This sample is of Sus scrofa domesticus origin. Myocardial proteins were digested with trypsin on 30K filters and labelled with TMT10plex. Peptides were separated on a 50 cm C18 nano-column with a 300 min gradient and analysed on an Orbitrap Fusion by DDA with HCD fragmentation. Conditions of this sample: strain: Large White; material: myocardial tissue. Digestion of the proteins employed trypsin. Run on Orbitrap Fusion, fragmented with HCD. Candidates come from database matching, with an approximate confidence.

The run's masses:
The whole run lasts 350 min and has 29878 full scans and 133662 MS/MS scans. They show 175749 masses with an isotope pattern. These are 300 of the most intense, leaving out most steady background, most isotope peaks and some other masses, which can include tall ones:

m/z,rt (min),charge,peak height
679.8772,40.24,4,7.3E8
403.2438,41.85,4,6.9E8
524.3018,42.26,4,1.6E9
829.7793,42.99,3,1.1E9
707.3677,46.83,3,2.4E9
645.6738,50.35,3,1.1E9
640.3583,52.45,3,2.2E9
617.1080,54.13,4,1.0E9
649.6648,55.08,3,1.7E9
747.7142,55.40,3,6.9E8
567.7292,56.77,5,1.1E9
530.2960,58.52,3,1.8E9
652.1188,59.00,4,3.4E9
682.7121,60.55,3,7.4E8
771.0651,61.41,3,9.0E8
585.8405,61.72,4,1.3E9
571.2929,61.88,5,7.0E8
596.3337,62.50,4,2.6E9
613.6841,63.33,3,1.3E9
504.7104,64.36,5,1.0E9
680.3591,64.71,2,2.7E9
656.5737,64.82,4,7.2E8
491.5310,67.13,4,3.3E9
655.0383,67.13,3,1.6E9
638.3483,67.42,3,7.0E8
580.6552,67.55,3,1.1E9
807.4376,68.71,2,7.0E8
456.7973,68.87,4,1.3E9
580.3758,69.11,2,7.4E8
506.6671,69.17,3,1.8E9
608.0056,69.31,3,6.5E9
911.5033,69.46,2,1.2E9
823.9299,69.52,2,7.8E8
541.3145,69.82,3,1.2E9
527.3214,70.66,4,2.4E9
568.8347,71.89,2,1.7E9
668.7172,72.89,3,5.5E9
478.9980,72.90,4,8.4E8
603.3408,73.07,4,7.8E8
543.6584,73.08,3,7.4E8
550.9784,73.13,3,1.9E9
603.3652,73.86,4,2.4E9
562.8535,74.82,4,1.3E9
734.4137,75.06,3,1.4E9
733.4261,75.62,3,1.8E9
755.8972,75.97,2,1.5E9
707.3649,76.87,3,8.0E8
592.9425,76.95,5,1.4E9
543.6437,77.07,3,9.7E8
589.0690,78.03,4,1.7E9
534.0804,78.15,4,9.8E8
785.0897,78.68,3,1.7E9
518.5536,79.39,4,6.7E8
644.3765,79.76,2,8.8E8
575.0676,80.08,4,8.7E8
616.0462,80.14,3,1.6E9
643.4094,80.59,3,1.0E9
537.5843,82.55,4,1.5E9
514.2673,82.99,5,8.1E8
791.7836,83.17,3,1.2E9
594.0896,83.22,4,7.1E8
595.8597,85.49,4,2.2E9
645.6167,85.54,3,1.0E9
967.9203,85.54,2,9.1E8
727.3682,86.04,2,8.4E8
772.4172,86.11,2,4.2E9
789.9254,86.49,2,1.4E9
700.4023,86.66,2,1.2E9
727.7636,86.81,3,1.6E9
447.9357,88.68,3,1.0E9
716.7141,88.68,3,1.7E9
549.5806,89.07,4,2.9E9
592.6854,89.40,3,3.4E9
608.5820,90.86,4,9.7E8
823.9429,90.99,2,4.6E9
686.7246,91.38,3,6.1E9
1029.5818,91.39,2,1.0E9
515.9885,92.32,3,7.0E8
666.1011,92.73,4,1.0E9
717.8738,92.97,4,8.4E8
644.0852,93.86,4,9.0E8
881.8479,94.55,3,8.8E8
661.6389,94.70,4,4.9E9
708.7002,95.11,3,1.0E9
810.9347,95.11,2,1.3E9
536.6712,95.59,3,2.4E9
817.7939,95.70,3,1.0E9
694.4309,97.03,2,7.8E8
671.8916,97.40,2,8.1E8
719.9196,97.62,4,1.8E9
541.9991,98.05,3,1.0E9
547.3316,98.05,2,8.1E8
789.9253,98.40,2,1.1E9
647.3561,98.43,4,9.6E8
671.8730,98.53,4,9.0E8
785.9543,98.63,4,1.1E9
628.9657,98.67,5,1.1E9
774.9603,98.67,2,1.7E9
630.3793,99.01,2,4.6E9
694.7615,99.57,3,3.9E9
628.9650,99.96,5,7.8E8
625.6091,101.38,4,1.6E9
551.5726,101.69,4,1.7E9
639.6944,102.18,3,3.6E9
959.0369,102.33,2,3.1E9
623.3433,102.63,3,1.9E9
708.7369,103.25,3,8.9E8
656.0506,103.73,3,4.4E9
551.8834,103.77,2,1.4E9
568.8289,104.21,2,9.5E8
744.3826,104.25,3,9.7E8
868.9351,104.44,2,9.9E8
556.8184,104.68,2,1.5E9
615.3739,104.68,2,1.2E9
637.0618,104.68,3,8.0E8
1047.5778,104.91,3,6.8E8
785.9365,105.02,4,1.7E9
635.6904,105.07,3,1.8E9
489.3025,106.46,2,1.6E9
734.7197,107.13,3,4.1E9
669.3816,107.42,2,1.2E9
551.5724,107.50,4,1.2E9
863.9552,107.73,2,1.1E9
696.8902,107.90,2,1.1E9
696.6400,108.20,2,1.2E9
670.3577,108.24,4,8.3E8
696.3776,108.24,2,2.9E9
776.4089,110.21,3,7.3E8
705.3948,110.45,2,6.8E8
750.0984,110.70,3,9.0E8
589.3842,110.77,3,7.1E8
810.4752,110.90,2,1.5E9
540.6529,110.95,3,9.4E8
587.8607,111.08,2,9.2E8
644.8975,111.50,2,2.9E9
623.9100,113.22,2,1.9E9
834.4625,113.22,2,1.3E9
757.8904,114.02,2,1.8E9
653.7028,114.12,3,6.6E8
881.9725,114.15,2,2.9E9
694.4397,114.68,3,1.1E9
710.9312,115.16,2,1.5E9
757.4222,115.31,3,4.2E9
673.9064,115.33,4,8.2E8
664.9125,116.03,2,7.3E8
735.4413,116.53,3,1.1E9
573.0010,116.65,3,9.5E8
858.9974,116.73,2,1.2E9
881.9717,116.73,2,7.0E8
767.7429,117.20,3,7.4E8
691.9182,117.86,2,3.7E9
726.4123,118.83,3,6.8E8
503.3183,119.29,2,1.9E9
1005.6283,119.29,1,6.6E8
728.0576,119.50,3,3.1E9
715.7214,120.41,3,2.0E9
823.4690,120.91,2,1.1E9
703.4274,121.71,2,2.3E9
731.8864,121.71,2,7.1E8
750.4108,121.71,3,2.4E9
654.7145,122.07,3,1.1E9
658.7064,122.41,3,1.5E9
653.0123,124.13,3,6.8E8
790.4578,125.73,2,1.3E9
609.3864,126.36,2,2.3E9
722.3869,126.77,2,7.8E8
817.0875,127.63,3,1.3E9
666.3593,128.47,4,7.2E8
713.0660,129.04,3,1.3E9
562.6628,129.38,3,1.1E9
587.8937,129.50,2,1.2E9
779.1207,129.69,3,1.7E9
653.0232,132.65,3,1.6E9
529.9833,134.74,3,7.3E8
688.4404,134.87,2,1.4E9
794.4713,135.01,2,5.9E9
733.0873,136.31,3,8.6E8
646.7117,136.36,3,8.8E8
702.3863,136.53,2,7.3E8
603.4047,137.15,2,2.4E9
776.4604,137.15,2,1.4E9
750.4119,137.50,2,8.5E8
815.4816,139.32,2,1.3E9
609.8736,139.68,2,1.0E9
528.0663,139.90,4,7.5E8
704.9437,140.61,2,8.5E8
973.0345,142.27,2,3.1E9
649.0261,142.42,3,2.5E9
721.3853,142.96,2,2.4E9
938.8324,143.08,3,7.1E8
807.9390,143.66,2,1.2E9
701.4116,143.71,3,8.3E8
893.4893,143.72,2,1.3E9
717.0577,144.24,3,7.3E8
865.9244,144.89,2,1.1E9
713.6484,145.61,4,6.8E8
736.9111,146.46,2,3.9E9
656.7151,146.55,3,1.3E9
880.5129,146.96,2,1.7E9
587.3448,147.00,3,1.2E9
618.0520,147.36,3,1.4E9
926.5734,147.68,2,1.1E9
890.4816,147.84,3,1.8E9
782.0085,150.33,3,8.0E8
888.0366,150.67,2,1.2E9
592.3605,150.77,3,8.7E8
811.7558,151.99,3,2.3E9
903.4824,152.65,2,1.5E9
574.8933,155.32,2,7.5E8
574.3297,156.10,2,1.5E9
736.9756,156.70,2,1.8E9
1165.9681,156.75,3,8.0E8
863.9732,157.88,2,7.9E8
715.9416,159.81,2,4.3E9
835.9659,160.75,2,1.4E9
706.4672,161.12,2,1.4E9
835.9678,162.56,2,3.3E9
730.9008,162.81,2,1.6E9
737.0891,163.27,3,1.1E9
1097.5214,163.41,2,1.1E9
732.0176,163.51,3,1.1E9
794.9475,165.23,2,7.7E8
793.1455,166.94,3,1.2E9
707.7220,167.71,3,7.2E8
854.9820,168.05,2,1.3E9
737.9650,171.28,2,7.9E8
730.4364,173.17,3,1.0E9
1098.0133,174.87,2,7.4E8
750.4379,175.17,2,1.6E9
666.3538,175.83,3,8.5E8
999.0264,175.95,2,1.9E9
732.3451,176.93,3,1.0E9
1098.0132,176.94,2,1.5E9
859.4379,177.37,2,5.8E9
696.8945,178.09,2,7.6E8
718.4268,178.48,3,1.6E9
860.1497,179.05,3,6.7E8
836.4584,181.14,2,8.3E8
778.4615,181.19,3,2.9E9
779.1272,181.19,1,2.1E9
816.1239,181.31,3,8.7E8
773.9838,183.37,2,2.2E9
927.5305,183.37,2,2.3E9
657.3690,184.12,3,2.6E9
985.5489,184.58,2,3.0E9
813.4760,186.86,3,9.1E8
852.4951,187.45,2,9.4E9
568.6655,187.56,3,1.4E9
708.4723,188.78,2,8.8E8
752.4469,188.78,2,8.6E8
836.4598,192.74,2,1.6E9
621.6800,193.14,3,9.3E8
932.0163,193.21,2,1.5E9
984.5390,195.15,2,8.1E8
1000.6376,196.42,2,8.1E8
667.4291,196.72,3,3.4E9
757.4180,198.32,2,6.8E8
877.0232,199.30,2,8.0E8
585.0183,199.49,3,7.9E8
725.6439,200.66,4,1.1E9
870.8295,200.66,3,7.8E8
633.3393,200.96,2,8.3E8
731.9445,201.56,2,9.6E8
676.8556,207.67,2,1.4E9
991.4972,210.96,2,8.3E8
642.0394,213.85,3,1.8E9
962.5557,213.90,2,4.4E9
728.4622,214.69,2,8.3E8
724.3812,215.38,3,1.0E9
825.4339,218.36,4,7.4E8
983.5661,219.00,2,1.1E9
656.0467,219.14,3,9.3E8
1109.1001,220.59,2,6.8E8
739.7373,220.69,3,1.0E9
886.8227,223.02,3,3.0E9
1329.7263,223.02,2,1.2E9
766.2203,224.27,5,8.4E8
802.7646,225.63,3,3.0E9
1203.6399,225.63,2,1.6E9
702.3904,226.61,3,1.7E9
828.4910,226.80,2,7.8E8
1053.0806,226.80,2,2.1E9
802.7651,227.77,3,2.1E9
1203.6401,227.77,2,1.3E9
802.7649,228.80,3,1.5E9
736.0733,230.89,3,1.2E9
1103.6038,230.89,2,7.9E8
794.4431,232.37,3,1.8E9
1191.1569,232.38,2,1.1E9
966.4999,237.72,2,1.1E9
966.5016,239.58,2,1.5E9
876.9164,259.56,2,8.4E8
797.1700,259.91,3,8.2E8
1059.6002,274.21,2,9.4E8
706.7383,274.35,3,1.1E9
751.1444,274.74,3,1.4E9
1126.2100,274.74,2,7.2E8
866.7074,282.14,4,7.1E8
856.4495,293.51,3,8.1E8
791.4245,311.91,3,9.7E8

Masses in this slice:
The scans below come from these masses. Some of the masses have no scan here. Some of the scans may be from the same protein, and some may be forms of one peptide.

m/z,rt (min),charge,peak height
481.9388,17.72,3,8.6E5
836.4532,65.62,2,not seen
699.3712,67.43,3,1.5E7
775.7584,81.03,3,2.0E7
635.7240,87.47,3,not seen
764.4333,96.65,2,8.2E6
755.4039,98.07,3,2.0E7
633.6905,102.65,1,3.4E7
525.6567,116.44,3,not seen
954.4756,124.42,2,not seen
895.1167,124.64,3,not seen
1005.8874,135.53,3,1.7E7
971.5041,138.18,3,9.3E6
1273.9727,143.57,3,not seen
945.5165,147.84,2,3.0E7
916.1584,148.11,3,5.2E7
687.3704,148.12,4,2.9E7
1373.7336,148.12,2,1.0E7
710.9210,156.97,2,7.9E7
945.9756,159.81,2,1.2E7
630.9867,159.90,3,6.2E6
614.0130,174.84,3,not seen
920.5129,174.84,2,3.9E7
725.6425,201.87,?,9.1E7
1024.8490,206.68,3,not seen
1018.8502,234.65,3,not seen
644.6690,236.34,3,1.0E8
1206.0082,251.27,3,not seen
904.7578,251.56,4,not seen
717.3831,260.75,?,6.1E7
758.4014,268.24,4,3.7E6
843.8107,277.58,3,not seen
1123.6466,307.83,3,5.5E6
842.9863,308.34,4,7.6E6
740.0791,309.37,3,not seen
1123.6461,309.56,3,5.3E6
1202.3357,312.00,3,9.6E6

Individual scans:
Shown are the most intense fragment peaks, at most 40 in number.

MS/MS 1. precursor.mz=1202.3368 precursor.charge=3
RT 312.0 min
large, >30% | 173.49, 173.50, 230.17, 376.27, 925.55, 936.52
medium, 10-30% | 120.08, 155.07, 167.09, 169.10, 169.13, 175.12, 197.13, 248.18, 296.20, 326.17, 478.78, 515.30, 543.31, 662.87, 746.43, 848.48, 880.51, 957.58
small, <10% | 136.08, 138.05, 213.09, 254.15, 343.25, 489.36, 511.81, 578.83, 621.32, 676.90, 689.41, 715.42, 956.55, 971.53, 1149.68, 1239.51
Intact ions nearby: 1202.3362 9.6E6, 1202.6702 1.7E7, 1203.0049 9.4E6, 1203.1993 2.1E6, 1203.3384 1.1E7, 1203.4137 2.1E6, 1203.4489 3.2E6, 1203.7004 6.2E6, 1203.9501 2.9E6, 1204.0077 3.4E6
Sequences that fit:
1) [TMT6plex]-VVSSSGPLEASVLVTIEASGSGTVLVPAAGGTPPIR (confidence 60%)
From: Basement membrane-specific heparan sulfate proteoglycan core protein (A0A481BCW8), if the peptide is right
Peak assignments:
175.12 y1
230.17 cleaved tag
689.41 b5
746.43 b6
936.52 y10
956.55 b8

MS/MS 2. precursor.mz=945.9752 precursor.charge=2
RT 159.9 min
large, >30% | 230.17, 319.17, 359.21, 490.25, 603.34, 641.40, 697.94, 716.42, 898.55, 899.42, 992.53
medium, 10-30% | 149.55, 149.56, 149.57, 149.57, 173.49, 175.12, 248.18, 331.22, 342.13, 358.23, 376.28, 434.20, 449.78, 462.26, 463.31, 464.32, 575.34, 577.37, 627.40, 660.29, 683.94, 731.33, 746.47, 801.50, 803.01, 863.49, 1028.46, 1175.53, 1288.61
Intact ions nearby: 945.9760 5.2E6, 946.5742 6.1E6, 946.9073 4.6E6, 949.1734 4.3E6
Sequences that fit:
1) [TMT6plex]-EMLLFEPAAPEDSGR (confidence 99%)
From: Basement membrane-specific heparan sulfate proteoglycan core protein (A0A481BCW8)
Peak assignments:
175.12 y1
230.17 cleaved tag
319.17 y3
331.22 a1
342.13 int(PED)
359.21 b1
434.20 y4
462.26 a2
490.25 b2
575.34 a3
603.34 b3
660.29 y6
716.42 b4
731.33 y7
863.49 b5
899.42 y9
992.53 b6
1028.46 y10
1175.53 y11
1288.61 y12

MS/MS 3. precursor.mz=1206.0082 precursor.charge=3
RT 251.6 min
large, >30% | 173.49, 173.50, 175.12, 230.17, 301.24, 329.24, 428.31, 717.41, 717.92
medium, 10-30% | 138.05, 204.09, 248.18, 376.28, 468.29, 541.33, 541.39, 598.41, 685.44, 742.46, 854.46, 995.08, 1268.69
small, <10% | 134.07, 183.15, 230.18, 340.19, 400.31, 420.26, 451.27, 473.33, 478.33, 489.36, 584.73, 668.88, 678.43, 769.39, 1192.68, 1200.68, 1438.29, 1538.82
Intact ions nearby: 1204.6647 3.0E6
Sequences that fit:
1) [TMT6plex]-VVLGSGPLESSVLVTIEASDSGTGSIPRPIPPVR (confidence 90%)
From: Basement membrane-specific heparan sulfate proteoglycan core protein (A0A481BCW8)
Peak assignments:
175.12 y1
230.17 cleaved tag
301.24 a1
329.24 b1
340.19 int(PLE)
400.31 a2
428.31 b2
451.27 y4-NH3
468.29 y4
541.39 b3
598.41 b4
678.43 y6
685.44 b5
717.41 y14++
717.92 y14++ 13C
742.46 b6

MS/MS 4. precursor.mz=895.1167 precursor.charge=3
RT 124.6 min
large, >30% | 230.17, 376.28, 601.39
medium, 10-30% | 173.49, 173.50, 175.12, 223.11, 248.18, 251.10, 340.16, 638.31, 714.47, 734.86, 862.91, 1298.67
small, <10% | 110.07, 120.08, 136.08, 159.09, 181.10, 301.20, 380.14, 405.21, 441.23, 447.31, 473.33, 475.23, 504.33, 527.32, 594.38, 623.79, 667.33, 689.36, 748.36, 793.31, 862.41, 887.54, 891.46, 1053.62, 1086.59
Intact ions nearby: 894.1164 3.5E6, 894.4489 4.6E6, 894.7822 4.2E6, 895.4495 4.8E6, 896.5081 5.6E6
Sequences that fit:
1) C[Carbamidomethyl]SATGNPTPTLEWTGGPGGQLPQK[TMT6plex] (confidence 60%)
From: Basement membrane-specific heparan sulfate proteoglycan core protein (A0A481BCW8), if the peptide is right
Peak assignments:
159.09 immonium W
230.17 cleaved tag
301.20 y3++
340.16 int(PGGQ)
376.28 y1
441.23 int(PTLE)
504.33 y2
527.32 y8++
601.39 y3
714.47 y4
1053.62 y8

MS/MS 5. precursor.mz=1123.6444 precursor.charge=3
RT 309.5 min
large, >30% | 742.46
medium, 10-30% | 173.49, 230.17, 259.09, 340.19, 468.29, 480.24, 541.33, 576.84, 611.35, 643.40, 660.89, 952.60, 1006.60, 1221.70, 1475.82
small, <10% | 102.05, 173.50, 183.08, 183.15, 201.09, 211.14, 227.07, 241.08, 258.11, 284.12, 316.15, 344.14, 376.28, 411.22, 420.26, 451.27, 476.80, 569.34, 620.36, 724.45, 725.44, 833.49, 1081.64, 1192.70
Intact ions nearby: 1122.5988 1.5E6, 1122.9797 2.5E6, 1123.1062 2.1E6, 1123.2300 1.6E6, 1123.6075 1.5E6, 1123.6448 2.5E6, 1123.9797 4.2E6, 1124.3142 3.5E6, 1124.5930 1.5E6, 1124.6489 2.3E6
Sequences that fit:
1) [TMT6plex]-IVGGSVPLEASVLVTIEPADSVPALGVTPPVR (confidence 90%)
From: Basement membrane-specific heparan sulfate proteoglycan core protein (A0A481BCW8)
Peak assignments:
102.05 immonium E
183.08 int(EA-H2O)
183.15 int(PL-CO)
201.09 int(EA)
211.14 int(PL)
230.17 cleaved tag
284.12 int(PAD)
340.19 int(PLE)
411.22 int(PLEA)
451.27 y4-NH3
468.29 y4
569.34 y5
643.40 b5
724.45 b6-H2O
742.46 b6
952.60 b8
1006.60 y10
1081.64 b9
1192.70 y12
1221.70 b11-H2O
1475.82 y15

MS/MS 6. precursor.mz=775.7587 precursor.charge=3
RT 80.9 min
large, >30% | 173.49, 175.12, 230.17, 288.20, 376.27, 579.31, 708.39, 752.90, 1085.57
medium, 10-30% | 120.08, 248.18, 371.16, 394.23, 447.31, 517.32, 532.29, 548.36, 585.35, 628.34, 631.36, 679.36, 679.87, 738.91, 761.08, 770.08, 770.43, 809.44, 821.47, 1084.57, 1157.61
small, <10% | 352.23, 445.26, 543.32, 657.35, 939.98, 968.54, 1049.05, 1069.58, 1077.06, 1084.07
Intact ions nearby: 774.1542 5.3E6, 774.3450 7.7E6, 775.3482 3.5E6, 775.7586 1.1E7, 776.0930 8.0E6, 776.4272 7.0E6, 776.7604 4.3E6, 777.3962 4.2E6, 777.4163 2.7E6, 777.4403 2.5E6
Sequences that fit:
1) [TMT6plex]-SQSVRPGTDVTFIC[Carbamidomethyl]TAK[TMT6plex] (confidence 99%)
From: Basement membrane-specific heparan sulfate proteoglycan core protein (A0A481BCW8)
Peak assignments:
120.08 immonium F
230.17 cleaved tag
371.16 int(PGTD)
376.27 y1
394.23 b5++
445.26 b2
447.31 y2
532.29 b3
548.36 y3
579.31 b9++
631.36 b4
679.36 b11++
679.87 b11++ 13C
708.39 y4
752.90 b12++
770.08 precursor-NH3+++
770.43 b5-NH3
809.44 b13++
821.47 y5
939.98 b15++
968.54 y6
1069.58 y7
1157.61 b9

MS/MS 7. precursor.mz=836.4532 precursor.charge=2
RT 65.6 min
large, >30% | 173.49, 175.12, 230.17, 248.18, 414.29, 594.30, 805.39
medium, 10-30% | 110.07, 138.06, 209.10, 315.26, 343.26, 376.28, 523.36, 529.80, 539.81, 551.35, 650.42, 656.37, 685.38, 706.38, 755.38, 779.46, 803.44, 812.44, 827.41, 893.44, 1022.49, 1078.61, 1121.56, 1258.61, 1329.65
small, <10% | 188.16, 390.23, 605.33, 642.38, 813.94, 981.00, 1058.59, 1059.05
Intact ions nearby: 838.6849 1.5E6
Sequences that fit:
1) [TMT6plex]-IAHVELADAGQYR (confidence 99%)
From: Basement membrane-specific heparan sulfate proteoglycan core protein (A0A481BCW8)
Peak assignments:
110.07 immonium H
175.12 y1
209.10 int(AH)
230.17 cleaved tag
315.26 a1
343.26 b1
414.29 b2
523.36 a3
539.81 b8++
551.35 b3
594.30 y5
650.42 b4
779.46 b5
893.44 y8
1022.49 y9
1078.61 b8
1121.56 y10
1258.61 y11
1329.65 y12

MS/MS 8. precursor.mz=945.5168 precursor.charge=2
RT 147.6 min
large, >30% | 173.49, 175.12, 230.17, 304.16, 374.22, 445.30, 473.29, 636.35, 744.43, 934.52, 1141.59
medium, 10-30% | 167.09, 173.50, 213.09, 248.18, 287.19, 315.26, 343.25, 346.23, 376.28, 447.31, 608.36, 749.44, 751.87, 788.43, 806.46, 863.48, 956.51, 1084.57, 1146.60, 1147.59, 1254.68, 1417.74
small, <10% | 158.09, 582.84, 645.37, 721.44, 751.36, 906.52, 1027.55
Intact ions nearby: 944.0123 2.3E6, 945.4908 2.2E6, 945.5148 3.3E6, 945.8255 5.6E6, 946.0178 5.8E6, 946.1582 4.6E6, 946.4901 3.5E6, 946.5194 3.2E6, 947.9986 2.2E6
Sequences that fit:
1) [TMT6plex]-GSVYIGGAPDVAALTGGR (confidence 99%)
From: Basement membrane-specific heparan sulfate proteoglycan core protein (A0A481BCW8)
Peak assignments:
158.09 y1-NH3
175.12 y1
213.09 int(PD)
230.17 cleaved tag
287.19 b1
346.23 a2
374.22 b2
445.30 a3
473.29 b3
608.36 a4
636.35 b4
645.37 y7
721.44 a5
744.43 y8
749.44 b5
806.46 b6
863.48 b7
906.52 a8
934.52 b8
956.51 y10
1027.55 y11
1084.57 y12
1141.59 y13
1146.60 b10
1147.59 b10 13C
1254.68 y14
1417.74 y15

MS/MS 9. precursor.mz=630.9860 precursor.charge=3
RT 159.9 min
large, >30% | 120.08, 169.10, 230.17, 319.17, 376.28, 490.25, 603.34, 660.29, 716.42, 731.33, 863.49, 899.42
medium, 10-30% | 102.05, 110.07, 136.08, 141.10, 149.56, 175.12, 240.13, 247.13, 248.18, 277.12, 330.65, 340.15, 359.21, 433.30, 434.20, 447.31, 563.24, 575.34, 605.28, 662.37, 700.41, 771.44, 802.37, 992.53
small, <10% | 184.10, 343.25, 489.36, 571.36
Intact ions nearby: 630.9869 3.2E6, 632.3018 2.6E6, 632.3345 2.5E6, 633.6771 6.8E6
Same neutral mass as scan 2, in a different charge state and at about the same time. The peaks in common include that scan's b5, b6, y1, y3, y4, y6, y7 and y9.
Sequences that fit:
1) [TMT6plex]-EMLLFEPAAPEDSGR (confidence 99%)
From: Basement membrane-specific heparan sulfate proteoglycan core protein (A0A481BCW8)
Peak assignments:
102.05 immonium E
120.08 immonium F
141.10 int(PA-CO)
169.10 int(PA)
175.12 y1
230.17 cleaved tag
240.13 int(PAA)
277.12 int(FE)
319.17 y3
330.65 y6++
359.21 b1
434.20 y4
490.25 b2
563.24 y5
575.34 a3
603.34 b3
660.29 y6
716.42 b4
731.33 y7
802.37 y8
863.49 b5
899.42 y9
992.53 b6

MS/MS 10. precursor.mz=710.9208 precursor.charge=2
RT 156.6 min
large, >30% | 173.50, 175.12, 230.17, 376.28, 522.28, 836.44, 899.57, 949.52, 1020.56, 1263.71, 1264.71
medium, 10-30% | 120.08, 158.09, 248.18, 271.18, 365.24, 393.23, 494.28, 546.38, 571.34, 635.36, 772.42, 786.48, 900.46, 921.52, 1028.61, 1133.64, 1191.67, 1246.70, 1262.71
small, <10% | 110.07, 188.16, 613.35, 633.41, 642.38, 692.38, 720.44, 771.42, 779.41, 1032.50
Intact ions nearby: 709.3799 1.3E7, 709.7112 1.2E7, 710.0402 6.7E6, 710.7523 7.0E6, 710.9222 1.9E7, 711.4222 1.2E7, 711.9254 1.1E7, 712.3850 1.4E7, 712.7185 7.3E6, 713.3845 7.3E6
Sequences that fit:
1) [TMT6plex]-YELGSGLAILR (confidence 99%)
From: Basement membrane-specific heparan sulfate proteoglycan core protein (A0A481BCW8)
Peak assignments:
158.09 y1-NH3
175.12 y1
230.17 cleaved tag
271.18 y2-NH3
365.24 y7++
393.23 b1
494.28 a2
522.28 b2
635.36 b3
692.38 b4
779.41 b5
786.48 y8
836.44 b6
899.57 y9
921.52 a7
949.52 b7
1020.56 b8
1028.61 y10
1133.64 b9
Likely interfering peptide: [TMT6plex]-NVQAEEMVEFSSGLK[TMT6plex] [z=3] - y1 376.28, y3 546.38, b3 571.34, y4 633.41, b4 642.38, y5 720.44, b5 771.42, b6 900.46

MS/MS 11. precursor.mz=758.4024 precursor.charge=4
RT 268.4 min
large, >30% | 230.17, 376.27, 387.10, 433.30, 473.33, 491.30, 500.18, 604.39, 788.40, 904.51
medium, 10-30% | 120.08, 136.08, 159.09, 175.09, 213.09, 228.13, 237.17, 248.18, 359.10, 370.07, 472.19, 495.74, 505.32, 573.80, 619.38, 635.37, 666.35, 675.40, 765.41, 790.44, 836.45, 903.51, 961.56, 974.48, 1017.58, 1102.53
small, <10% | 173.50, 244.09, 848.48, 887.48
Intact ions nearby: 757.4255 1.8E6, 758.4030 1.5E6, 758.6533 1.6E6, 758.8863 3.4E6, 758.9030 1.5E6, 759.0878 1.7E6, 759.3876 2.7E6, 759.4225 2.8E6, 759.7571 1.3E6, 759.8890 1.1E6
Sequences that fit:
1) [TMT6plex]-FQGLDLNEELYLGGYPDYGAIPK[TMT6plex] (confidence 60%)
From: Basement membrane-specific heparan sulfate proteoglycan core protein (A0A481BCW8), if the peptide is right
Peak assignments:
120.08 immonium F
136.08 immonium Y
228.13 int(LGG)
230.17 cleaved tag
237.17 y2++
376.27 y1
473.33 y2
675.40 b4
903.51 b6

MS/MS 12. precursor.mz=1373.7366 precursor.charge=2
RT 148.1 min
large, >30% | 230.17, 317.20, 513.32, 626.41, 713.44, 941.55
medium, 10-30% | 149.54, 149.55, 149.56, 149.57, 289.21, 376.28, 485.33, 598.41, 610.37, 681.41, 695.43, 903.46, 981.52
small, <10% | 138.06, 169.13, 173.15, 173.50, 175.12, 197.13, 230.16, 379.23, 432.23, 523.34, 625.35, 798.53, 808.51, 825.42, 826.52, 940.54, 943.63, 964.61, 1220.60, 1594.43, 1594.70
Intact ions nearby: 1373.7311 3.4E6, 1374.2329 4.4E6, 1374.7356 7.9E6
Sequences that fit:
1) [TMT6plex]-SPVISIDPPSSTVQQGQDASFK[TMT6plex] (confidence 99%)
From: Basement membrane-specific heparan sulfate proteoglycan core protein (A0A481BCW8)
Peak assignments:
169.13 int(PV-CO)
197.13 int(PV)
230.17 cleaved tag
289.21 a1
317.20 b1
376.28 y1
485.33 a3
513.32 b3
523.34 y2
598.41 a4
610.37 y3
625.35 int(PVISID)
626.41 b4
681.41 y4
695.43 b5-H2O
713.44 b5
798.53 a6
808.51 b6-H2O
826.52 b6
903.46 y15++
941.55 b7
981.52 y7

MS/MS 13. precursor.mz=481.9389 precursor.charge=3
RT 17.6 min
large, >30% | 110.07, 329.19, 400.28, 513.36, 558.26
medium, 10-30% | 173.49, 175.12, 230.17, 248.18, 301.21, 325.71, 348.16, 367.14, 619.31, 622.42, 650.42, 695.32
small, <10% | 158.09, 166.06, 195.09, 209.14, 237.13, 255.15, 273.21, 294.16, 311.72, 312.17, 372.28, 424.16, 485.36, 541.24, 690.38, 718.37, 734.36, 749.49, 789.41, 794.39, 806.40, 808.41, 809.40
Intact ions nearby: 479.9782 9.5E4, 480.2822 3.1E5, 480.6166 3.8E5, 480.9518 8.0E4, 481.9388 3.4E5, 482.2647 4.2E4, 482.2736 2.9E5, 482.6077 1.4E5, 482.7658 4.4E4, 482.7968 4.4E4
Sequences that fit:
1) [TMT6plex]-AVLHVHGGN[Deamidated]GPR (confidence 99%)
From: Basement membrane-specific heparan sulfate proteoglycan core protein (A0A481BCW8)
Peak assignments:
110.07 immonium H
158.09 y1-NH3
175.12 y1
195.09 int(HG)
209.14 int(HV-CO)
230.17 cleaved tag
237.13 int(HV)
255.15 y2-NH3
273.21 a1
294.16 int(VHG)
301.21 b1
312.17 y3-NH3
325.71 b4++
329.19 y3
348.16 y7++
367.14 int(HGGN[Deamidated])
372.28 a2
400.28 b2
485.36 a3
513.36 b3
541.24 y6-NH3
558.26 y6
622.42 a4
650.42 b4
695.32 y7
749.49 b5
794.39 y8

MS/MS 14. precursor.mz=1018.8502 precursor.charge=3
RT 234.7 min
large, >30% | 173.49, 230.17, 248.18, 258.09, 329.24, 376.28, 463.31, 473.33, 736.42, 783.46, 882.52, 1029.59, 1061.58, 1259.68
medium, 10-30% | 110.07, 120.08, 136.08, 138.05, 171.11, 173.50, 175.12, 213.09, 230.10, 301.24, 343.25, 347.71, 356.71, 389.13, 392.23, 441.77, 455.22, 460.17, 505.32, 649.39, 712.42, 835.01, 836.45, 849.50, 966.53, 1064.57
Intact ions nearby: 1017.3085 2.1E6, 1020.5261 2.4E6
Sequences that fit:
1) [TMT6plex]-VPAGSAAVFPC[Carbamidomethyl]MASGYPTPDISWSK[TMT6plex] (confidence 99%)
From: Basement membrane-specific heparan sulfate proteoglycan core protein (A0A481BCW8)
Peak assignments:
120.08 immonium F
136.08 immonium Y
171.11 int(AV)
213.09 int(PD)
230.10 int(PC[Carbamidomethyl]-CO)
230.17 cleaved tag
258.09 int(PC[Carbamidomethyl])
301.24 a1
329.24 b1
376.28 y1
389.13 int(PC[Carbamidomethyl]M)
455.22 int(PAGSAA)
460.17 int(PC[Carbamidomethyl]MA)
463.31 y2
649.39 y3
712.42 b6
736.42 y4
783.46 b7
849.50 y5
882.52 b8
1029.59 b9
1061.58 y7
1259.68 y9

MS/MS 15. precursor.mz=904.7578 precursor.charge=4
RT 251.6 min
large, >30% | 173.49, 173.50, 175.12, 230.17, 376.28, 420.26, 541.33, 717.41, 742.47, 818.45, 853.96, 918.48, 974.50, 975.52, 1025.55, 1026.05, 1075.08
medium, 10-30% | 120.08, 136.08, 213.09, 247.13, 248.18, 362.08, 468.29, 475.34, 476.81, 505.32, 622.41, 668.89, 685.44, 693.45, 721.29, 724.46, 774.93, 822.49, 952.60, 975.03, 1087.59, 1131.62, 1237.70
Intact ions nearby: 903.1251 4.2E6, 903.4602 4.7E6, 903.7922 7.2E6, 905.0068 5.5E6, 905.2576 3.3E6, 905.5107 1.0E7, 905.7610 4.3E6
Same neutral mass as scan 3, at another charge and at about the same time. The peaks in common include that scan's b5, b6, y1, y4 and y14++.
Sequences that fit:
1) [TMT6plex]-VVLGSGPLESSVLVTIEASDSGTGSIPRPIPPVR (confidence 90%)
From: Basement membrane-specific heparan sulfate proteoglycan core protein (A0A481BCW8)
Peak assignments:
175.12 y1
230.17 cleaved tag
468.29 y4
685.44 b5
717.41 y14++
724.46 b6-H2O
742.47 b6
774.93 y15++
818.45 y16++
853.96 y17++
918.48 y18++
952.60 b8
975.03 y19++
975.52 y19++ 13C
1025.55 y20++
1026.05 y20++ 13C
1075.08 y21++
1131.62 y22++
1237.70 b11-H2O

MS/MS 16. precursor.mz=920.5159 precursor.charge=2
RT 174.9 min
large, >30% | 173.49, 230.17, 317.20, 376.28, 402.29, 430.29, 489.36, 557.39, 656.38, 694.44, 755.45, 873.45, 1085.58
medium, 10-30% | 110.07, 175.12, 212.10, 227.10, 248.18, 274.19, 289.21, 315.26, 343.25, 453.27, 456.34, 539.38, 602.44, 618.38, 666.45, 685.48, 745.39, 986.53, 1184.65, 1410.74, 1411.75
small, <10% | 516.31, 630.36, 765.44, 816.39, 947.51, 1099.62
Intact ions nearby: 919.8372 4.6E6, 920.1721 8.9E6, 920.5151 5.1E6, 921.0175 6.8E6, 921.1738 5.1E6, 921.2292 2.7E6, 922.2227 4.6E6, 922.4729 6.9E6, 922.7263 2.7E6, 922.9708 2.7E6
Sequences that fit:
1) [TMT6plex]-SLPEVPETIELEVR (confidence 99%)
From: Basement membrane-specific heparan sulfate proteoglycan core protein (A0A481BCW8)
Peak assignments:
175.12 y1
230.17 cleaved tag
274.19 y2
289.21 a1
317.20 b1
402.29 a2
430.29 b2
516.31 y4
656.38 b4
755.45 b5
1085.58 y9
1184.65 y10
1410.74 y12
1411.75 y12 13C

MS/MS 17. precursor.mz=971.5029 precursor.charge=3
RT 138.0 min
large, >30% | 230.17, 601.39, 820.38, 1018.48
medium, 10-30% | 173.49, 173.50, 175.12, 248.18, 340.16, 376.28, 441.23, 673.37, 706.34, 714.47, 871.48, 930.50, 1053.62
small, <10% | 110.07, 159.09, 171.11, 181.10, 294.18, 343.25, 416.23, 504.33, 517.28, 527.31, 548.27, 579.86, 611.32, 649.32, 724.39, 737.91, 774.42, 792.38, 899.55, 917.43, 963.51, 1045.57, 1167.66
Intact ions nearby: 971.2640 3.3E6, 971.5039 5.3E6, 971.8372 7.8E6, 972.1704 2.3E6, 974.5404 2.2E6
Sequences that fit:
1) [TMT6plex]-C[Carbamidomethyl]SATGNPTPTLEWTGGPGGQLPQK[TMT6plex] (confidence 99%)
From: Basement membrane-specific heparan sulfate proteoglycan core protein (A0A481BCW8)
Peak assignments:
159.09 immonium W
230.17 cleaved tag
340.16 int(PGGQ)
376.28 y1
441.23 int(PTLE)
504.33 y2
527.31 y8++
548.27 b3
601.39 y3
649.32 b4
706.34 b5
714.47 y4
792.38 a6
820.38 b6
899.55 y6
917.43 b7
1018.48 b8
1053.62 y8
1167.66 y10

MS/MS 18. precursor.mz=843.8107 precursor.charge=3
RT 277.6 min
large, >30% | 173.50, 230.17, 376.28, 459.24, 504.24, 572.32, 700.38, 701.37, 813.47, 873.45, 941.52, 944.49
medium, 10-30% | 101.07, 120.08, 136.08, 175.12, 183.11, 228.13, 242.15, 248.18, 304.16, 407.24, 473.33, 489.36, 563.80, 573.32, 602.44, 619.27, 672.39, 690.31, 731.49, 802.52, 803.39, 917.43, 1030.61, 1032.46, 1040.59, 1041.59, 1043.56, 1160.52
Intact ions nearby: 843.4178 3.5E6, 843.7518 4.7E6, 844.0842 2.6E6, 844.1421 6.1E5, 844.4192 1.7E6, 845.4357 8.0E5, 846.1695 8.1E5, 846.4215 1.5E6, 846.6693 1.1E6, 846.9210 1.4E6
Sequences that fit:
1) [TMT6plex]-IVDNSDAVTEILNNAELLK[TMT6plex] (confidence 99%)
From: 26S proteasome non-ATPase regulatory subunit 5 (PSMD5, A0A4X1UT36)
Peak assignments:
230.17 cleaved tag
376.28 y1
489.36 y2
602.44 y3
731.49 y4
802.52 y5
873.45 b6
944.49 b7
1030.61 y7
1043.56 b8
Likely interfering peptide: [TMT6plex]-NDLQLQVQAEQDNLADAEER [z=3] - y1 175.12, y2 304.16, b2 459.24, y4 504.24, b3 572.32, y5 619.27, y6 690.31, b4 700.38, y7 803.39, b5 813.47, y8 917.43, b6 941.52, y9 1032.46, b7 1040.59, y10 1160.52

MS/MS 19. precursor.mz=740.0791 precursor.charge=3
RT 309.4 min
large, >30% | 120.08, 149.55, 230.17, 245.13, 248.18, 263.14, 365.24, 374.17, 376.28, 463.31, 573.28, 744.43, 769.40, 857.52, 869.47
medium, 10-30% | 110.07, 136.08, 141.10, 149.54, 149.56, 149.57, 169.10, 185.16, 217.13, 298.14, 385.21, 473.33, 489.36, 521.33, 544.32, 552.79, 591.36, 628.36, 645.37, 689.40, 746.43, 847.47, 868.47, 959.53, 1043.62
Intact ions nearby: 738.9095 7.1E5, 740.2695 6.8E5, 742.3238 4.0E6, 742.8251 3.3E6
Sequences that fit:
1) [TMT6plex]-VVSSSGTQEASVLVTIQQR (confidence 90%)
From: Basement membrane-specific heparan sulfate proteoglycan core protein (A0A481BCW8)
Peak assignments:
230.17 cleaved tag
544.32 y4
645.37 y5
689.40 b5
744.43 y6
746.43 b6
847.47 b7
857.52 y7
1043.62 y9

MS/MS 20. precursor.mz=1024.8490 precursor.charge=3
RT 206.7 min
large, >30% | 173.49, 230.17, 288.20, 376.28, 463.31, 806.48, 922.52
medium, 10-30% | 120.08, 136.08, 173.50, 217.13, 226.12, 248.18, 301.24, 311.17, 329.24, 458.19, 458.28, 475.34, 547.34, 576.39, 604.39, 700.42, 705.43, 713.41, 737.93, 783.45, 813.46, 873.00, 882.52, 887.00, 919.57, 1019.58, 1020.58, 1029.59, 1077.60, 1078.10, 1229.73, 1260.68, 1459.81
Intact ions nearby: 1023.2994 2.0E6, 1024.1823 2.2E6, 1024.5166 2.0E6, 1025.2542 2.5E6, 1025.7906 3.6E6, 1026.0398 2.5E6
Sequences that fit:
1) [TMT6plex]-VPAGSAAVFPC[Carbamidomethyl]M[Oxidation]ASGYPTPDISWSK[TMT6plex] isolated at M+2 (confidence 50%)
2) [TMT6plex]-VPAGSAAVFPC[Carbamidomethyl]MASGYPTP[Oxidation]DISWSK[TMT6plex] isolated at M+2 (confidence 10%)
3) [TMT6plex]-VPAGSAAVFPC[Carbamidomethyl]MASGYP[Oxidation]TPDISWSK[TMT6plex] isolated at M+2 (confidence 10%)
4) [TMT6plex]-VPAGSAAVFP[Oxidation]C[Carbamidomethyl]MASGYPTPDISWSK[TMT6plex] isolated at M+2 (confidence 10%)
From: Basement membrane-specific heparan sulfate proteoglycan core protein (A0A481BCW8), if the peptide is right
Peak assignments (best match):
120.08 immonium F
136.08 immonium Y
226.12 int(PAG)
230.17 cleaved tag
301.24 a1
329.24 b1
376.28 y1
463.31 y2
783.45 b7
882.52 b8
1029.59 b9

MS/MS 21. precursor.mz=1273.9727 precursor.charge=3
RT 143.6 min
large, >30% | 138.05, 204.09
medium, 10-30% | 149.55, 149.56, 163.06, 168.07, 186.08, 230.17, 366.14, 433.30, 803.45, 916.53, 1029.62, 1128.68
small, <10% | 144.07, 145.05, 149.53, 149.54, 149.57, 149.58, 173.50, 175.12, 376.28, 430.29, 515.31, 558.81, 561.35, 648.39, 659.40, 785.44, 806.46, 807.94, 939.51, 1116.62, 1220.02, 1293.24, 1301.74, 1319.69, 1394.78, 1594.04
Sequences that fit: no peptide assigned

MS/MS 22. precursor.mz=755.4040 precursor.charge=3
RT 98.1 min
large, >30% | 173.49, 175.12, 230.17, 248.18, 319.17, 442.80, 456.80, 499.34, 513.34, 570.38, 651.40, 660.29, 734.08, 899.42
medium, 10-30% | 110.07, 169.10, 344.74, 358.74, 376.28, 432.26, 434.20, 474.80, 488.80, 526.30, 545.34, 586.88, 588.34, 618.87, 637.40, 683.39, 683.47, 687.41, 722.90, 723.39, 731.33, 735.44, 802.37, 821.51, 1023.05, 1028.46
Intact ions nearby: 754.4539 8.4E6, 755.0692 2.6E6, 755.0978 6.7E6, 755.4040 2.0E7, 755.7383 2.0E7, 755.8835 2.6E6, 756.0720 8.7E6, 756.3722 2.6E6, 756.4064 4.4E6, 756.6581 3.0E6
Against scan 9, the neutral mass is about 373.25 Da heavier. Shared peaks include scan 9's y1, y3, y4, y6, y7, y8 and y9.
Sequences that fit:
1) [TMT6plex]-K[TMT6plex]EM[Oxidation]LLFEPAAPEDSGR (confidence 99%)
From: Basement membrane-specific heparan sulfate proteoglycan core protein (A0A481BCW8)
Peak assignments:
175.12 y1
230.17 cleaved tag
319.17 y3
358.74 b2++
432.26 b3++
434.20 y4
488.80 b4++
545.34 b5++
618.87 b6++
660.29 y6
683.39 b7++
731.33 y7
802.37 y8
899.42 y9
1028.46 y10
Likely interfering peptide: [TMT6plex]-NPFVPPGPPK[TMT6plex] [z=2] - y1 376.28, y3 570.38, b3 588.34, b4 687.41, y6 821.51

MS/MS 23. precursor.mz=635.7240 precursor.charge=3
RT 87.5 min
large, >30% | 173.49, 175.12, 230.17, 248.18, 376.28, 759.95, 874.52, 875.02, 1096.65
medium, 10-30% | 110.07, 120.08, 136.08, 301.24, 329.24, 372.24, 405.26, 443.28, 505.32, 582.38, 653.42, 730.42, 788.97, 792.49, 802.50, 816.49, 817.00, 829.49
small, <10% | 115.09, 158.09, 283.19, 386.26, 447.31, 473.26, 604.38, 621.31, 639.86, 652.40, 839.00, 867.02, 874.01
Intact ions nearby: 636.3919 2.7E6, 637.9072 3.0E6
Sequences that fit:
1) [TMT6plex]-VGGPLRPGIVQTGGIVR (confidence 99%)
From: Basement membrane-specific heparan sulfate proteoglycan core protein (A0A481BCW8)
Peak assignments:
158.09 y1-NH3
175.12 y1
230.17 cleaved tag
301.24 a1
329.24 b1
386.26 b2
405.26 b6++
443.28 b3
652.40 b11++
653.42 b5
730.42 y7
759.95 b14++
788.97 y16++
792.49 b6-NH3
816.49 b15++
817.00 b15++ 13C
829.49 y8
1096.65 y11

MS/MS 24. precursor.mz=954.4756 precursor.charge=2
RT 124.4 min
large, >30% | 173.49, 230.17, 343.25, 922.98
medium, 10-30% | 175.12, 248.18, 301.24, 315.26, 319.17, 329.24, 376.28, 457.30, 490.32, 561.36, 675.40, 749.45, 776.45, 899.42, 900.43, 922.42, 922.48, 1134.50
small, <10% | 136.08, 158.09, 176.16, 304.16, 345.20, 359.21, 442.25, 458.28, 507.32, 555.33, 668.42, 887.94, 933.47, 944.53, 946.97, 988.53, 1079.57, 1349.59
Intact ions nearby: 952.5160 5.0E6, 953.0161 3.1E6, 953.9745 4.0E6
Sequences that fit:
1) [TMT6plex]-EM[Oxidation]LLFEPAAPEDSGR isolated at M+1 (confidence 55%)
From: Basement membrane-specific heparan sulfate proteoglycan core protein (A0A481BCW8), if the peptide is right
Peak assignments:
158.09 y1-NH3
175.12 y1
230.17 cleaved tag
319.17 y3
359.21 b1
442.25 b2-CH4SO
555.33 b3-CH4SO
668.42 b4-CH4SO
899.42 y9
900.43 y9 13C
944.53 b6-CH4SO

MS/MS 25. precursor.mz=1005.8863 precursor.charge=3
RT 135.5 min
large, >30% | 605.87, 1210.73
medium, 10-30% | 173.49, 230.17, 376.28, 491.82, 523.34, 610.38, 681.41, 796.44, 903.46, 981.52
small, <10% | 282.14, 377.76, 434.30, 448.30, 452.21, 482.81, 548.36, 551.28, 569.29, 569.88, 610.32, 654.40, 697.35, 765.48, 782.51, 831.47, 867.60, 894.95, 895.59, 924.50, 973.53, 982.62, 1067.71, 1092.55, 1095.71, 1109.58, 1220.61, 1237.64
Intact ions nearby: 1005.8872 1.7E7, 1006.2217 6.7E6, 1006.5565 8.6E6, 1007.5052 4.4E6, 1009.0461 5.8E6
Relative to scan 12, this peptide measures about 269.18 Da heavier. Shared peaks include scan 12's y1, y2, y3, y4, y7 and y15++. Moved by the same mass: scan 12's b3 to 782.51 (b5 here), b4 to 895.59 (b6 here), b5 to 982.62 (b7 here), b6 to 1095.71 (b8 here), b7 to 1210.73 (b9 here).
Sequences that fit:
1) [TMT6plex]-LRSPVISIDPPSSTVQQGQDASFK[TMT6plex] (confidence 99%)
From: Basement membrane-specific heparan sulfate proteoglycan core protein (A0A481BCW8)
Peak assignments:
230.17 cleaved tag
282.14 int(PPS)
376.28 y1
448.30 b6++
482.81 b7-H2O++
491.82 b7++
523.34 y2
548.36 b8++
569.29 int(PPSSTV)
605.87 b9++
610.32 y9-H2O++
610.38 y3
654.40 b10++
681.41 y4
765.48 b5-NH3
782.51 b5
796.44 y5
831.47 b14-H2O++
867.60 a6
894.95 y15-NH3++
895.59 b6
903.46 y15++
924.50 y6
981.52 y7
982.62 b7
1067.71 a8
1092.55 y8-NH3
1095.71 b8
1109.58 y8
1210.73 b9
1220.61 y9-NH3
1237.64 y9

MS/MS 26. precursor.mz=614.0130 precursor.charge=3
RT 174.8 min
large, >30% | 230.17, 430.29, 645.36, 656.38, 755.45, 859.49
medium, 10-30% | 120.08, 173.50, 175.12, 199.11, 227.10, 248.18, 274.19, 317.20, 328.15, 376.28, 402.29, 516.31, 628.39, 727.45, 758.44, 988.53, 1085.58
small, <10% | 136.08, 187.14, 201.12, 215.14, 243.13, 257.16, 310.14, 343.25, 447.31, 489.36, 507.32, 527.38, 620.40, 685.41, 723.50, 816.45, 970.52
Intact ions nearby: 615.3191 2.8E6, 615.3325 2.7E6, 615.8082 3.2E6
Same neutral mass as scan 16, in a different charge state and at about the same time. Recurring here: that scan's b1, b2, b4, b5, y1, y2, y4 and y9.
Sequences that fit:
1) [TMT6plex]-SLPEVPETIELEVR (confidence 99%)
From: Basement membrane-specific heparan sulfate proteoglycan core protein (A0A481BCW8)
Peak assignments:
175.12 y1
187.14 int(TI-CO)
199.11 int(PE-CO)
215.14 int(TI)
227.10 int(PE)
230.17 cleaved tag
243.13 int(IE)
257.16 y2-NH3
274.19 y2
310.14 int(PET-H2O)
317.20 b1
328.15 int(PET)
402.29 a2
430.29 b2
516.31 y4
628.39 a4
645.36 y5
656.38 b4
727.45 a5
755.45 b5
758.44 y6
859.49 y7
970.52 y8-H2O
988.53 y8
1085.58 y9

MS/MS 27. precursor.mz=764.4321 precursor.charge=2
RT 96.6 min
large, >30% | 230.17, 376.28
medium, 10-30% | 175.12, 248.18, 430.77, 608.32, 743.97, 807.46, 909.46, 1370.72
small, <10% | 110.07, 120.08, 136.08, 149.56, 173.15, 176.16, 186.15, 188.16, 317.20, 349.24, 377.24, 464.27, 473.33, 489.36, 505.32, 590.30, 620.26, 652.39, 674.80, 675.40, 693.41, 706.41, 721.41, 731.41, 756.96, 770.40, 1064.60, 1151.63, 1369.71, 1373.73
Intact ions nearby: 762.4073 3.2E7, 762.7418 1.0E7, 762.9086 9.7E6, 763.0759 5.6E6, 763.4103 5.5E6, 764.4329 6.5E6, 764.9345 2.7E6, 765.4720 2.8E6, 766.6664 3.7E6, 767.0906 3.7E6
Sequences that fit:
1) [TMT6plex]-FSSGITGC[Carbamidomethyl]IK[TMT6plex] (confidence 99%)
From: Basement membrane-specific heparan sulfate proteoglycan core protein (A0A481BCW8)
Peak assignments:
120.08 immonium F
230.17 cleaved tag
349.24 a1
376.28 y1
377.24 b1
464.27 b2
489.36 y2
608.32 b4
693.41 a5
706.41 y4
721.41 b5
807.46 y5
1064.60 y8
1151.63 y9

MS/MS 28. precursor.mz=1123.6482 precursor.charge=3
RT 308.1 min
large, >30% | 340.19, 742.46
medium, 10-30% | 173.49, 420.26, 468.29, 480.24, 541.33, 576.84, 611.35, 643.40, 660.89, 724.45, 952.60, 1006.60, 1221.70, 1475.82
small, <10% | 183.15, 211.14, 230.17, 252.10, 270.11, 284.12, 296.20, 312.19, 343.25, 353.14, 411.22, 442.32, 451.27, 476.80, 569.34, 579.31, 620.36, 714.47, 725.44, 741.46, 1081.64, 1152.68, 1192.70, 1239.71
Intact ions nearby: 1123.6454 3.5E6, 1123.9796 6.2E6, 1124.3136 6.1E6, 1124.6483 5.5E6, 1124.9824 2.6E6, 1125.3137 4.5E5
Same precursor as scan 5. The peaks in common include scan 5's b6, b8, b9, y4, y5, y10, y12 and y15.
Sequences that fit:
1) [TMT6plex]-IVGGSVPLEASVLVTIEPADSVPALGVTPPVR (confidence 90%)
From: Basement membrane-specific heparan sulfate proteoglycan core protein (A0A481BCW8)
Peak assignments:
183.15 int(PL-CO)
211.14 int(PL)
230.17 cleaved tag
284.12 int(PAD)
340.19 int(PLE)
343.25 b1
411.22 int(PLEA)
442.32 b2
451.27 y4-NH3
468.29 y4
569.34 y5
643.40 b5
714.47 a6
724.45 b6-H2O
742.46 b6
952.60 b8
1006.60 y10
1081.64 b9
1152.68 b10
1192.70 y12
1221.70 b11-H2O
1239.71 b11
1475.82 y15

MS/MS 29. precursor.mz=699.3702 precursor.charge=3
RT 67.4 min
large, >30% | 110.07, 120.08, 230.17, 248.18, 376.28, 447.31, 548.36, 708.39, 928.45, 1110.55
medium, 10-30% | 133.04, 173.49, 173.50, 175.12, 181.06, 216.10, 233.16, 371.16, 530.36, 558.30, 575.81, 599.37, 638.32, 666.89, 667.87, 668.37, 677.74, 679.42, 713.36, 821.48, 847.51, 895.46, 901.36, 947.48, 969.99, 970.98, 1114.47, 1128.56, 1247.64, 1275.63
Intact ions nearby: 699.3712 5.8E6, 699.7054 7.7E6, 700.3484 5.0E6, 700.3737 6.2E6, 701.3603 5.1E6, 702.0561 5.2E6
Against scan 6, this peptide measures about 229.17 Da lighter. Recurring here: that scan's y1, y2, y3, y4 and y5. Moved by the same mass, divided by the ion's charge: scan 6's b2 to 216.10, b9 to 928.45, b12++ to 638.32.
Sequences that fit:
1) SQSVRPGTDVTFIC[Carbamidomethyl]TAK[TMT6plex] (confidence 99%)
From: Basement membrane-specific heparan sulfate proteoglycan core protein (A0A481BCW8)
Peak assignments:
120.08 immonium F
133.04 immonium C(cam)
216.10 b2
230.17 cleaved tag
371.16 int(PGTD)
376.28 y1
447.31 y2
548.36 y3
558.30 b5
638.32 b12++
708.39 y4
821.48 y5
928.45 b9
1110.55 b11-H2O
1128.56 b11
1247.64 a12
1275.63 b12

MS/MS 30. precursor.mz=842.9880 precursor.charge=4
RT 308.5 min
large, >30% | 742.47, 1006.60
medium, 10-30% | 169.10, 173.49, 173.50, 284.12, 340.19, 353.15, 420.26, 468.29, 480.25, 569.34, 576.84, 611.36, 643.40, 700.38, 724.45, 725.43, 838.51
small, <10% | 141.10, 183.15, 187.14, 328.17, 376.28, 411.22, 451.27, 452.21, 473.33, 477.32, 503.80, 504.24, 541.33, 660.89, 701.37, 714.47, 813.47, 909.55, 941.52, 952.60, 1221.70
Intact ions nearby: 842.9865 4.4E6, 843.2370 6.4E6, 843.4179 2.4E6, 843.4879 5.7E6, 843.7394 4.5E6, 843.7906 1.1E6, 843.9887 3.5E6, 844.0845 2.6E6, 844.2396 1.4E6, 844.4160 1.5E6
Same neutral mass as scan 28, at another charge and at about the same time. The peaks in common include scan 28's b5, b6, b8, y4, y5 and y10.
Sequences that fit:
1) [TMT6plex]-IVGGSVPLEASVLVTIEPADSVPALGVTPPVR (confidence 90%)
From: Basement membrane-specific heparan sulfate proteoglycan core protein (A0A481BCW8)
Peak assignments:
141.10 int(PA-CO)
169.10 int(PA)
284.12 int(PAD)
340.19 int(PLE)
411.22 int(PLEA)
451.27 y4-NH3
468.29 y4
503.80 y10++
569.34 y5
643.40 b5
714.47 a6
724.45 b6-H2O
725.43 y7
742.47 b6
838.51 y8
909.55 y9
952.60 b8
1006.60 y10
1221.70 b11-H2O
Likely interfering peptide: [TMT6plex]-NDLQLQVQAEQDNLADAEER [z=3] - y4 504.24, b4 700.38, b5 813.47, b6 941.52

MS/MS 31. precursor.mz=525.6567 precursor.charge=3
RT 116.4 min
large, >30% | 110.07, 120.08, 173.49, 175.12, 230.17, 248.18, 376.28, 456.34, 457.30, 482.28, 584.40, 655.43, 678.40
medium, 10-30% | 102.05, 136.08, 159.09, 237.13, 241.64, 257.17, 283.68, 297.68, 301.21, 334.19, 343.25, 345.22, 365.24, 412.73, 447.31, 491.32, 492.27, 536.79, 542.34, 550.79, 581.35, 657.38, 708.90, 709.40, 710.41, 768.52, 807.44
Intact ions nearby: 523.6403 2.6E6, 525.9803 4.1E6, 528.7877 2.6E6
Sequences that fit:
1) [TMT6plex]-LLQALEPVHVAR (confidence 99%)
From: 26S proteasome non-ATPase regulatory subunit 5 (PSMD5, A0A4X1UT36)
Peak assignments:
102.05 immonium E
110.07 immonium H
175.12 y1
230.17 cleaved tag
237.13 int(VH)
241.64 y4++
334.19 int(PVH)
343.25 b1
345.22 y3
456.34 b2
482.28 y4
581.35 y5
584.40 b3
655.43 b4
678.40 y6
768.52 b5
807.44 y7

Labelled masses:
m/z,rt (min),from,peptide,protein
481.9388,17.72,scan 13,[TMT6plex]-AVLHVHGGN[Deamidated]GPR,Basement membrane-specific heparan sulfate proteoglycan core protein (A0A481BCW8)
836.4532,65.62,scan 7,[TMT6plex]-IAHVELADAGQYR,Basement membrane-specific heparan sulfate proteoglycan core protein (A0A481BCW8)
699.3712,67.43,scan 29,SQSVRPGTDVTFIC[Carbamidomethyl]TAK[TMT6plex],Basement membrane-specific heparan sulfate proteoglycan core protein (A0A481BCW8)
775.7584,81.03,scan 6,[TMT6plex]-SQSVRPGTDVTFIC[Carbamidomethyl]TAK[TMT6plex],Basement membrane-specific heparan sulfate proteoglycan core protein (A0A481BCW8)
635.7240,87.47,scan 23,[TMT6plex]-VGGPLRPGIVQTGGIVR,Basement membrane-specific heparan sulfate proteoglycan core protein (A0A481BCW8)
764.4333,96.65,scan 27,[TMT6plex]-FSSGITGC[Carbamidomethyl]IK[TMT6plex],Basement membrane-specific heparan sulfate proteoglycan core protein (A0A481BCW8)
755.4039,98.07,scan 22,[TMT6plex]-K[TMT6plex]EM[Oxidation]LLFEPAAPEDSGR,Basement membrane-specific heparan sulfate proteoglycan core protein (A0A481BCW8)
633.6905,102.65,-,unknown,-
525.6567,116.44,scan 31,[TMT6plex]-LLQALEPVHVAR,PSMD5
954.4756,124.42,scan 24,[TMT6plex]-EM[Oxidation]LLFEPAAPEDSGR isolated at M+1 (uncertain),"Basement membrane-specific heparan sulfate proteoglycan core protein (A0A481BCW8), if the peptide is right"
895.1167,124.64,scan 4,C[Carbamidomethyl]SATGNPTPTLEWTGGPGGQLPQK[TMT6plex] (uncertain),"Basement membrane-specific heparan sulfate proteoglycan core protein (A0A481BCW8), if the peptide is right"
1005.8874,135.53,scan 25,[TMT6plex]-LRSPVISIDPPSSTVQQGQDASFK[TMT6plex],Basement membrane-specific heparan sulfate proteoglycan core protein (A0A481BCW8)
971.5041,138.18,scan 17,[TMT6plex]-C[Carbamidomethyl]SATGNPTPTLEWTGGPGGQLPQK[TMT6plex],Basement membrane-specific heparan sulfate proteoglycan core protein (A0A481BCW8)
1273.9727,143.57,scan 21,unknown,-
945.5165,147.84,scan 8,[TMT6plex]-GSVYIGGAPDVAALTGGR,Basement membrane-specific heparan sulfate proteoglycan core protein (A0A481BCW8)
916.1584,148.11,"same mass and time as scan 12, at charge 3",[TMT6plex]-SPVISIDPPSSTVQQGQDASFK[TMT6plex],Basement membrane-specific heparan sulfate proteoglycan core protein (A0A481BCW8)
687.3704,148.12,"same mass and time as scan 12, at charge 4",[TMT6plex]-SPVISIDPPSSTVQQGQDASFK[TMT6plex],Basement membrane-specific heparan sulfate proteoglycan core protein (A0A481BCW8)
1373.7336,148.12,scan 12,[TMT6plex]-SPVISIDPPSSTVQQGQDASFK[TMT6plex],Basement membrane-specific heparan sulfate proteoglycan core protein (A0A481BCW8)
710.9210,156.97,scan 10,[TMT6plex]-YELGSGLAILR,Basement membrane-specific heparan sulfate proteoglycan core protein (A0A481BCW8)
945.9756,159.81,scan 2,[TMT6plex]-EMLLFEPAAPEDSGR,Basement membrane-specific heparan sulfate proteoglycan core protein (A0A481BCW8)
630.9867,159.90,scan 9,[TMT6plex]-EMLLFEPAAPEDSGR,Basement membrane-specific heparan sulfate proteoglycan core protein (A0A481BCW8)
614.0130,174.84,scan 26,[TMT6plex]-SLPEVPETIELEVR,Basement membrane-specific heparan sulfate proteoglycan core protein (A0A481BCW8)
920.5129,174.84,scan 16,[TMT6plex]-SLPEVPETIELEVR,Basement membrane-specific heparan sulfate proteoglycan core protein (A0A481BCW8)
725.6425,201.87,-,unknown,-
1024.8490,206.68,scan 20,[TMT6plex]-VPAGSAAVFPC[Carbamidomethyl]M[Oxidation]ASGYPTPDISWSK[TMT6plex] isolated at M+2 (only a guess),"Basement membrane-specific heparan sulfate proteoglycan core protein (A0A481BCW8), if the peptide is right"
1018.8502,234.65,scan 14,[TMT6plex]-VPAGSAAVFPC[Carbamidomethyl]MASGYPTPDISWSK[TMT6plex],Basement membrane-specific heparan sulfate proteoglycan core protein (A0A481BCW8)
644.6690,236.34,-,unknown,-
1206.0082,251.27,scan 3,[TMT6plex]-VVLGSGPLESSVLVTIEASDSGTGSIPRPIPPVR,Basement membrane-specific heparan sulfate proteoglycan core protein (A0A481BCW8)
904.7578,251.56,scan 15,[TMT6plex]-VVLGSGPLESSVLVTIEASDSGTGSIPRPIPPVR,Basement membrane-specific heparan sulfate proteoglycan core protein (A0A481BCW8)
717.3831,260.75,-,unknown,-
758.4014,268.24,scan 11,[TMT6plex]-FQGLDLNEELYLGGYPDYGAIPK[TMT6plex] (uncertain),"Basement membrane-specific heparan sulfate proteoglycan core protein (A0A481BCW8), if the peptide is right"
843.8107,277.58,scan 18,[TMT6plex]-IVDNSDAVTEILNNAELLK[TMT6plex],PSMD5
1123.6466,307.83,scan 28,[TMT6plex]-IVGGSVPLEASVLVTIEPADSVPALGVTPPVR,Basement membrane-specific heparan sulfate proteoglycan core protein (A0A481BCW8)
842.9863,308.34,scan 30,[TMT6plex]-IVGGSVPLEASVLVTIEPADSVPALGVTPPVR,Basement membrane-specific heparan sulfate proteoglycan core protein (A0A481BCW8)
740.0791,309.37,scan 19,[TMT6plex]-VVSSSGTQEASVLVTIQQR,Basement membrane-specific heparan sulfate proteoglycan core protein (A0A481BCW8)
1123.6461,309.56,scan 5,[TMT6plex]-IVGGSVPLEASVLVTIEPADSVPALGVTPPVR,Basement membrane-specific heparan sulfate proteoglycan core protein (A0A481BCW8)
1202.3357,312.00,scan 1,[TMT6plex]-VVSSSGPLEASVLVTIEASGSGTVLVPAAGGTPPIR (uncertain),"Basement membrane-specific heparan sulfate proteoglycan core protein (A0A481BCW8), if the peptide is right"

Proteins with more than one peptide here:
- Scans 2, 3, 5, 6, 7, 8, 9, 10, 12, 13, 14, 15, 16, 17, 19, 22, 23, 25, 26, 27, 28, 29 and 30: 17 peptides of Basement membrane-specific heparan sulfate proteoglycan core protein (A0A481BCW8). These scans cover residues 1784-1800, 1891-1914, 1950-1961, 2229-2262, 2422-2453, 2518-2536, 3032-3055, 3359-3374, 3537-3566, 3598-3622, 4005-4015, 4234-4247 and 4342-4369 of its 4403 residues. Scans 1, 4, 11, 20 and 24 may belong here too.
- Scans 18 and 31: 2 peptides of 26S proteasome non-ATPase regulatory subunit 5 (PSMD5, A0A4X1UT36). These scans cover residues 71-82 and 110-128 of its 504 residues.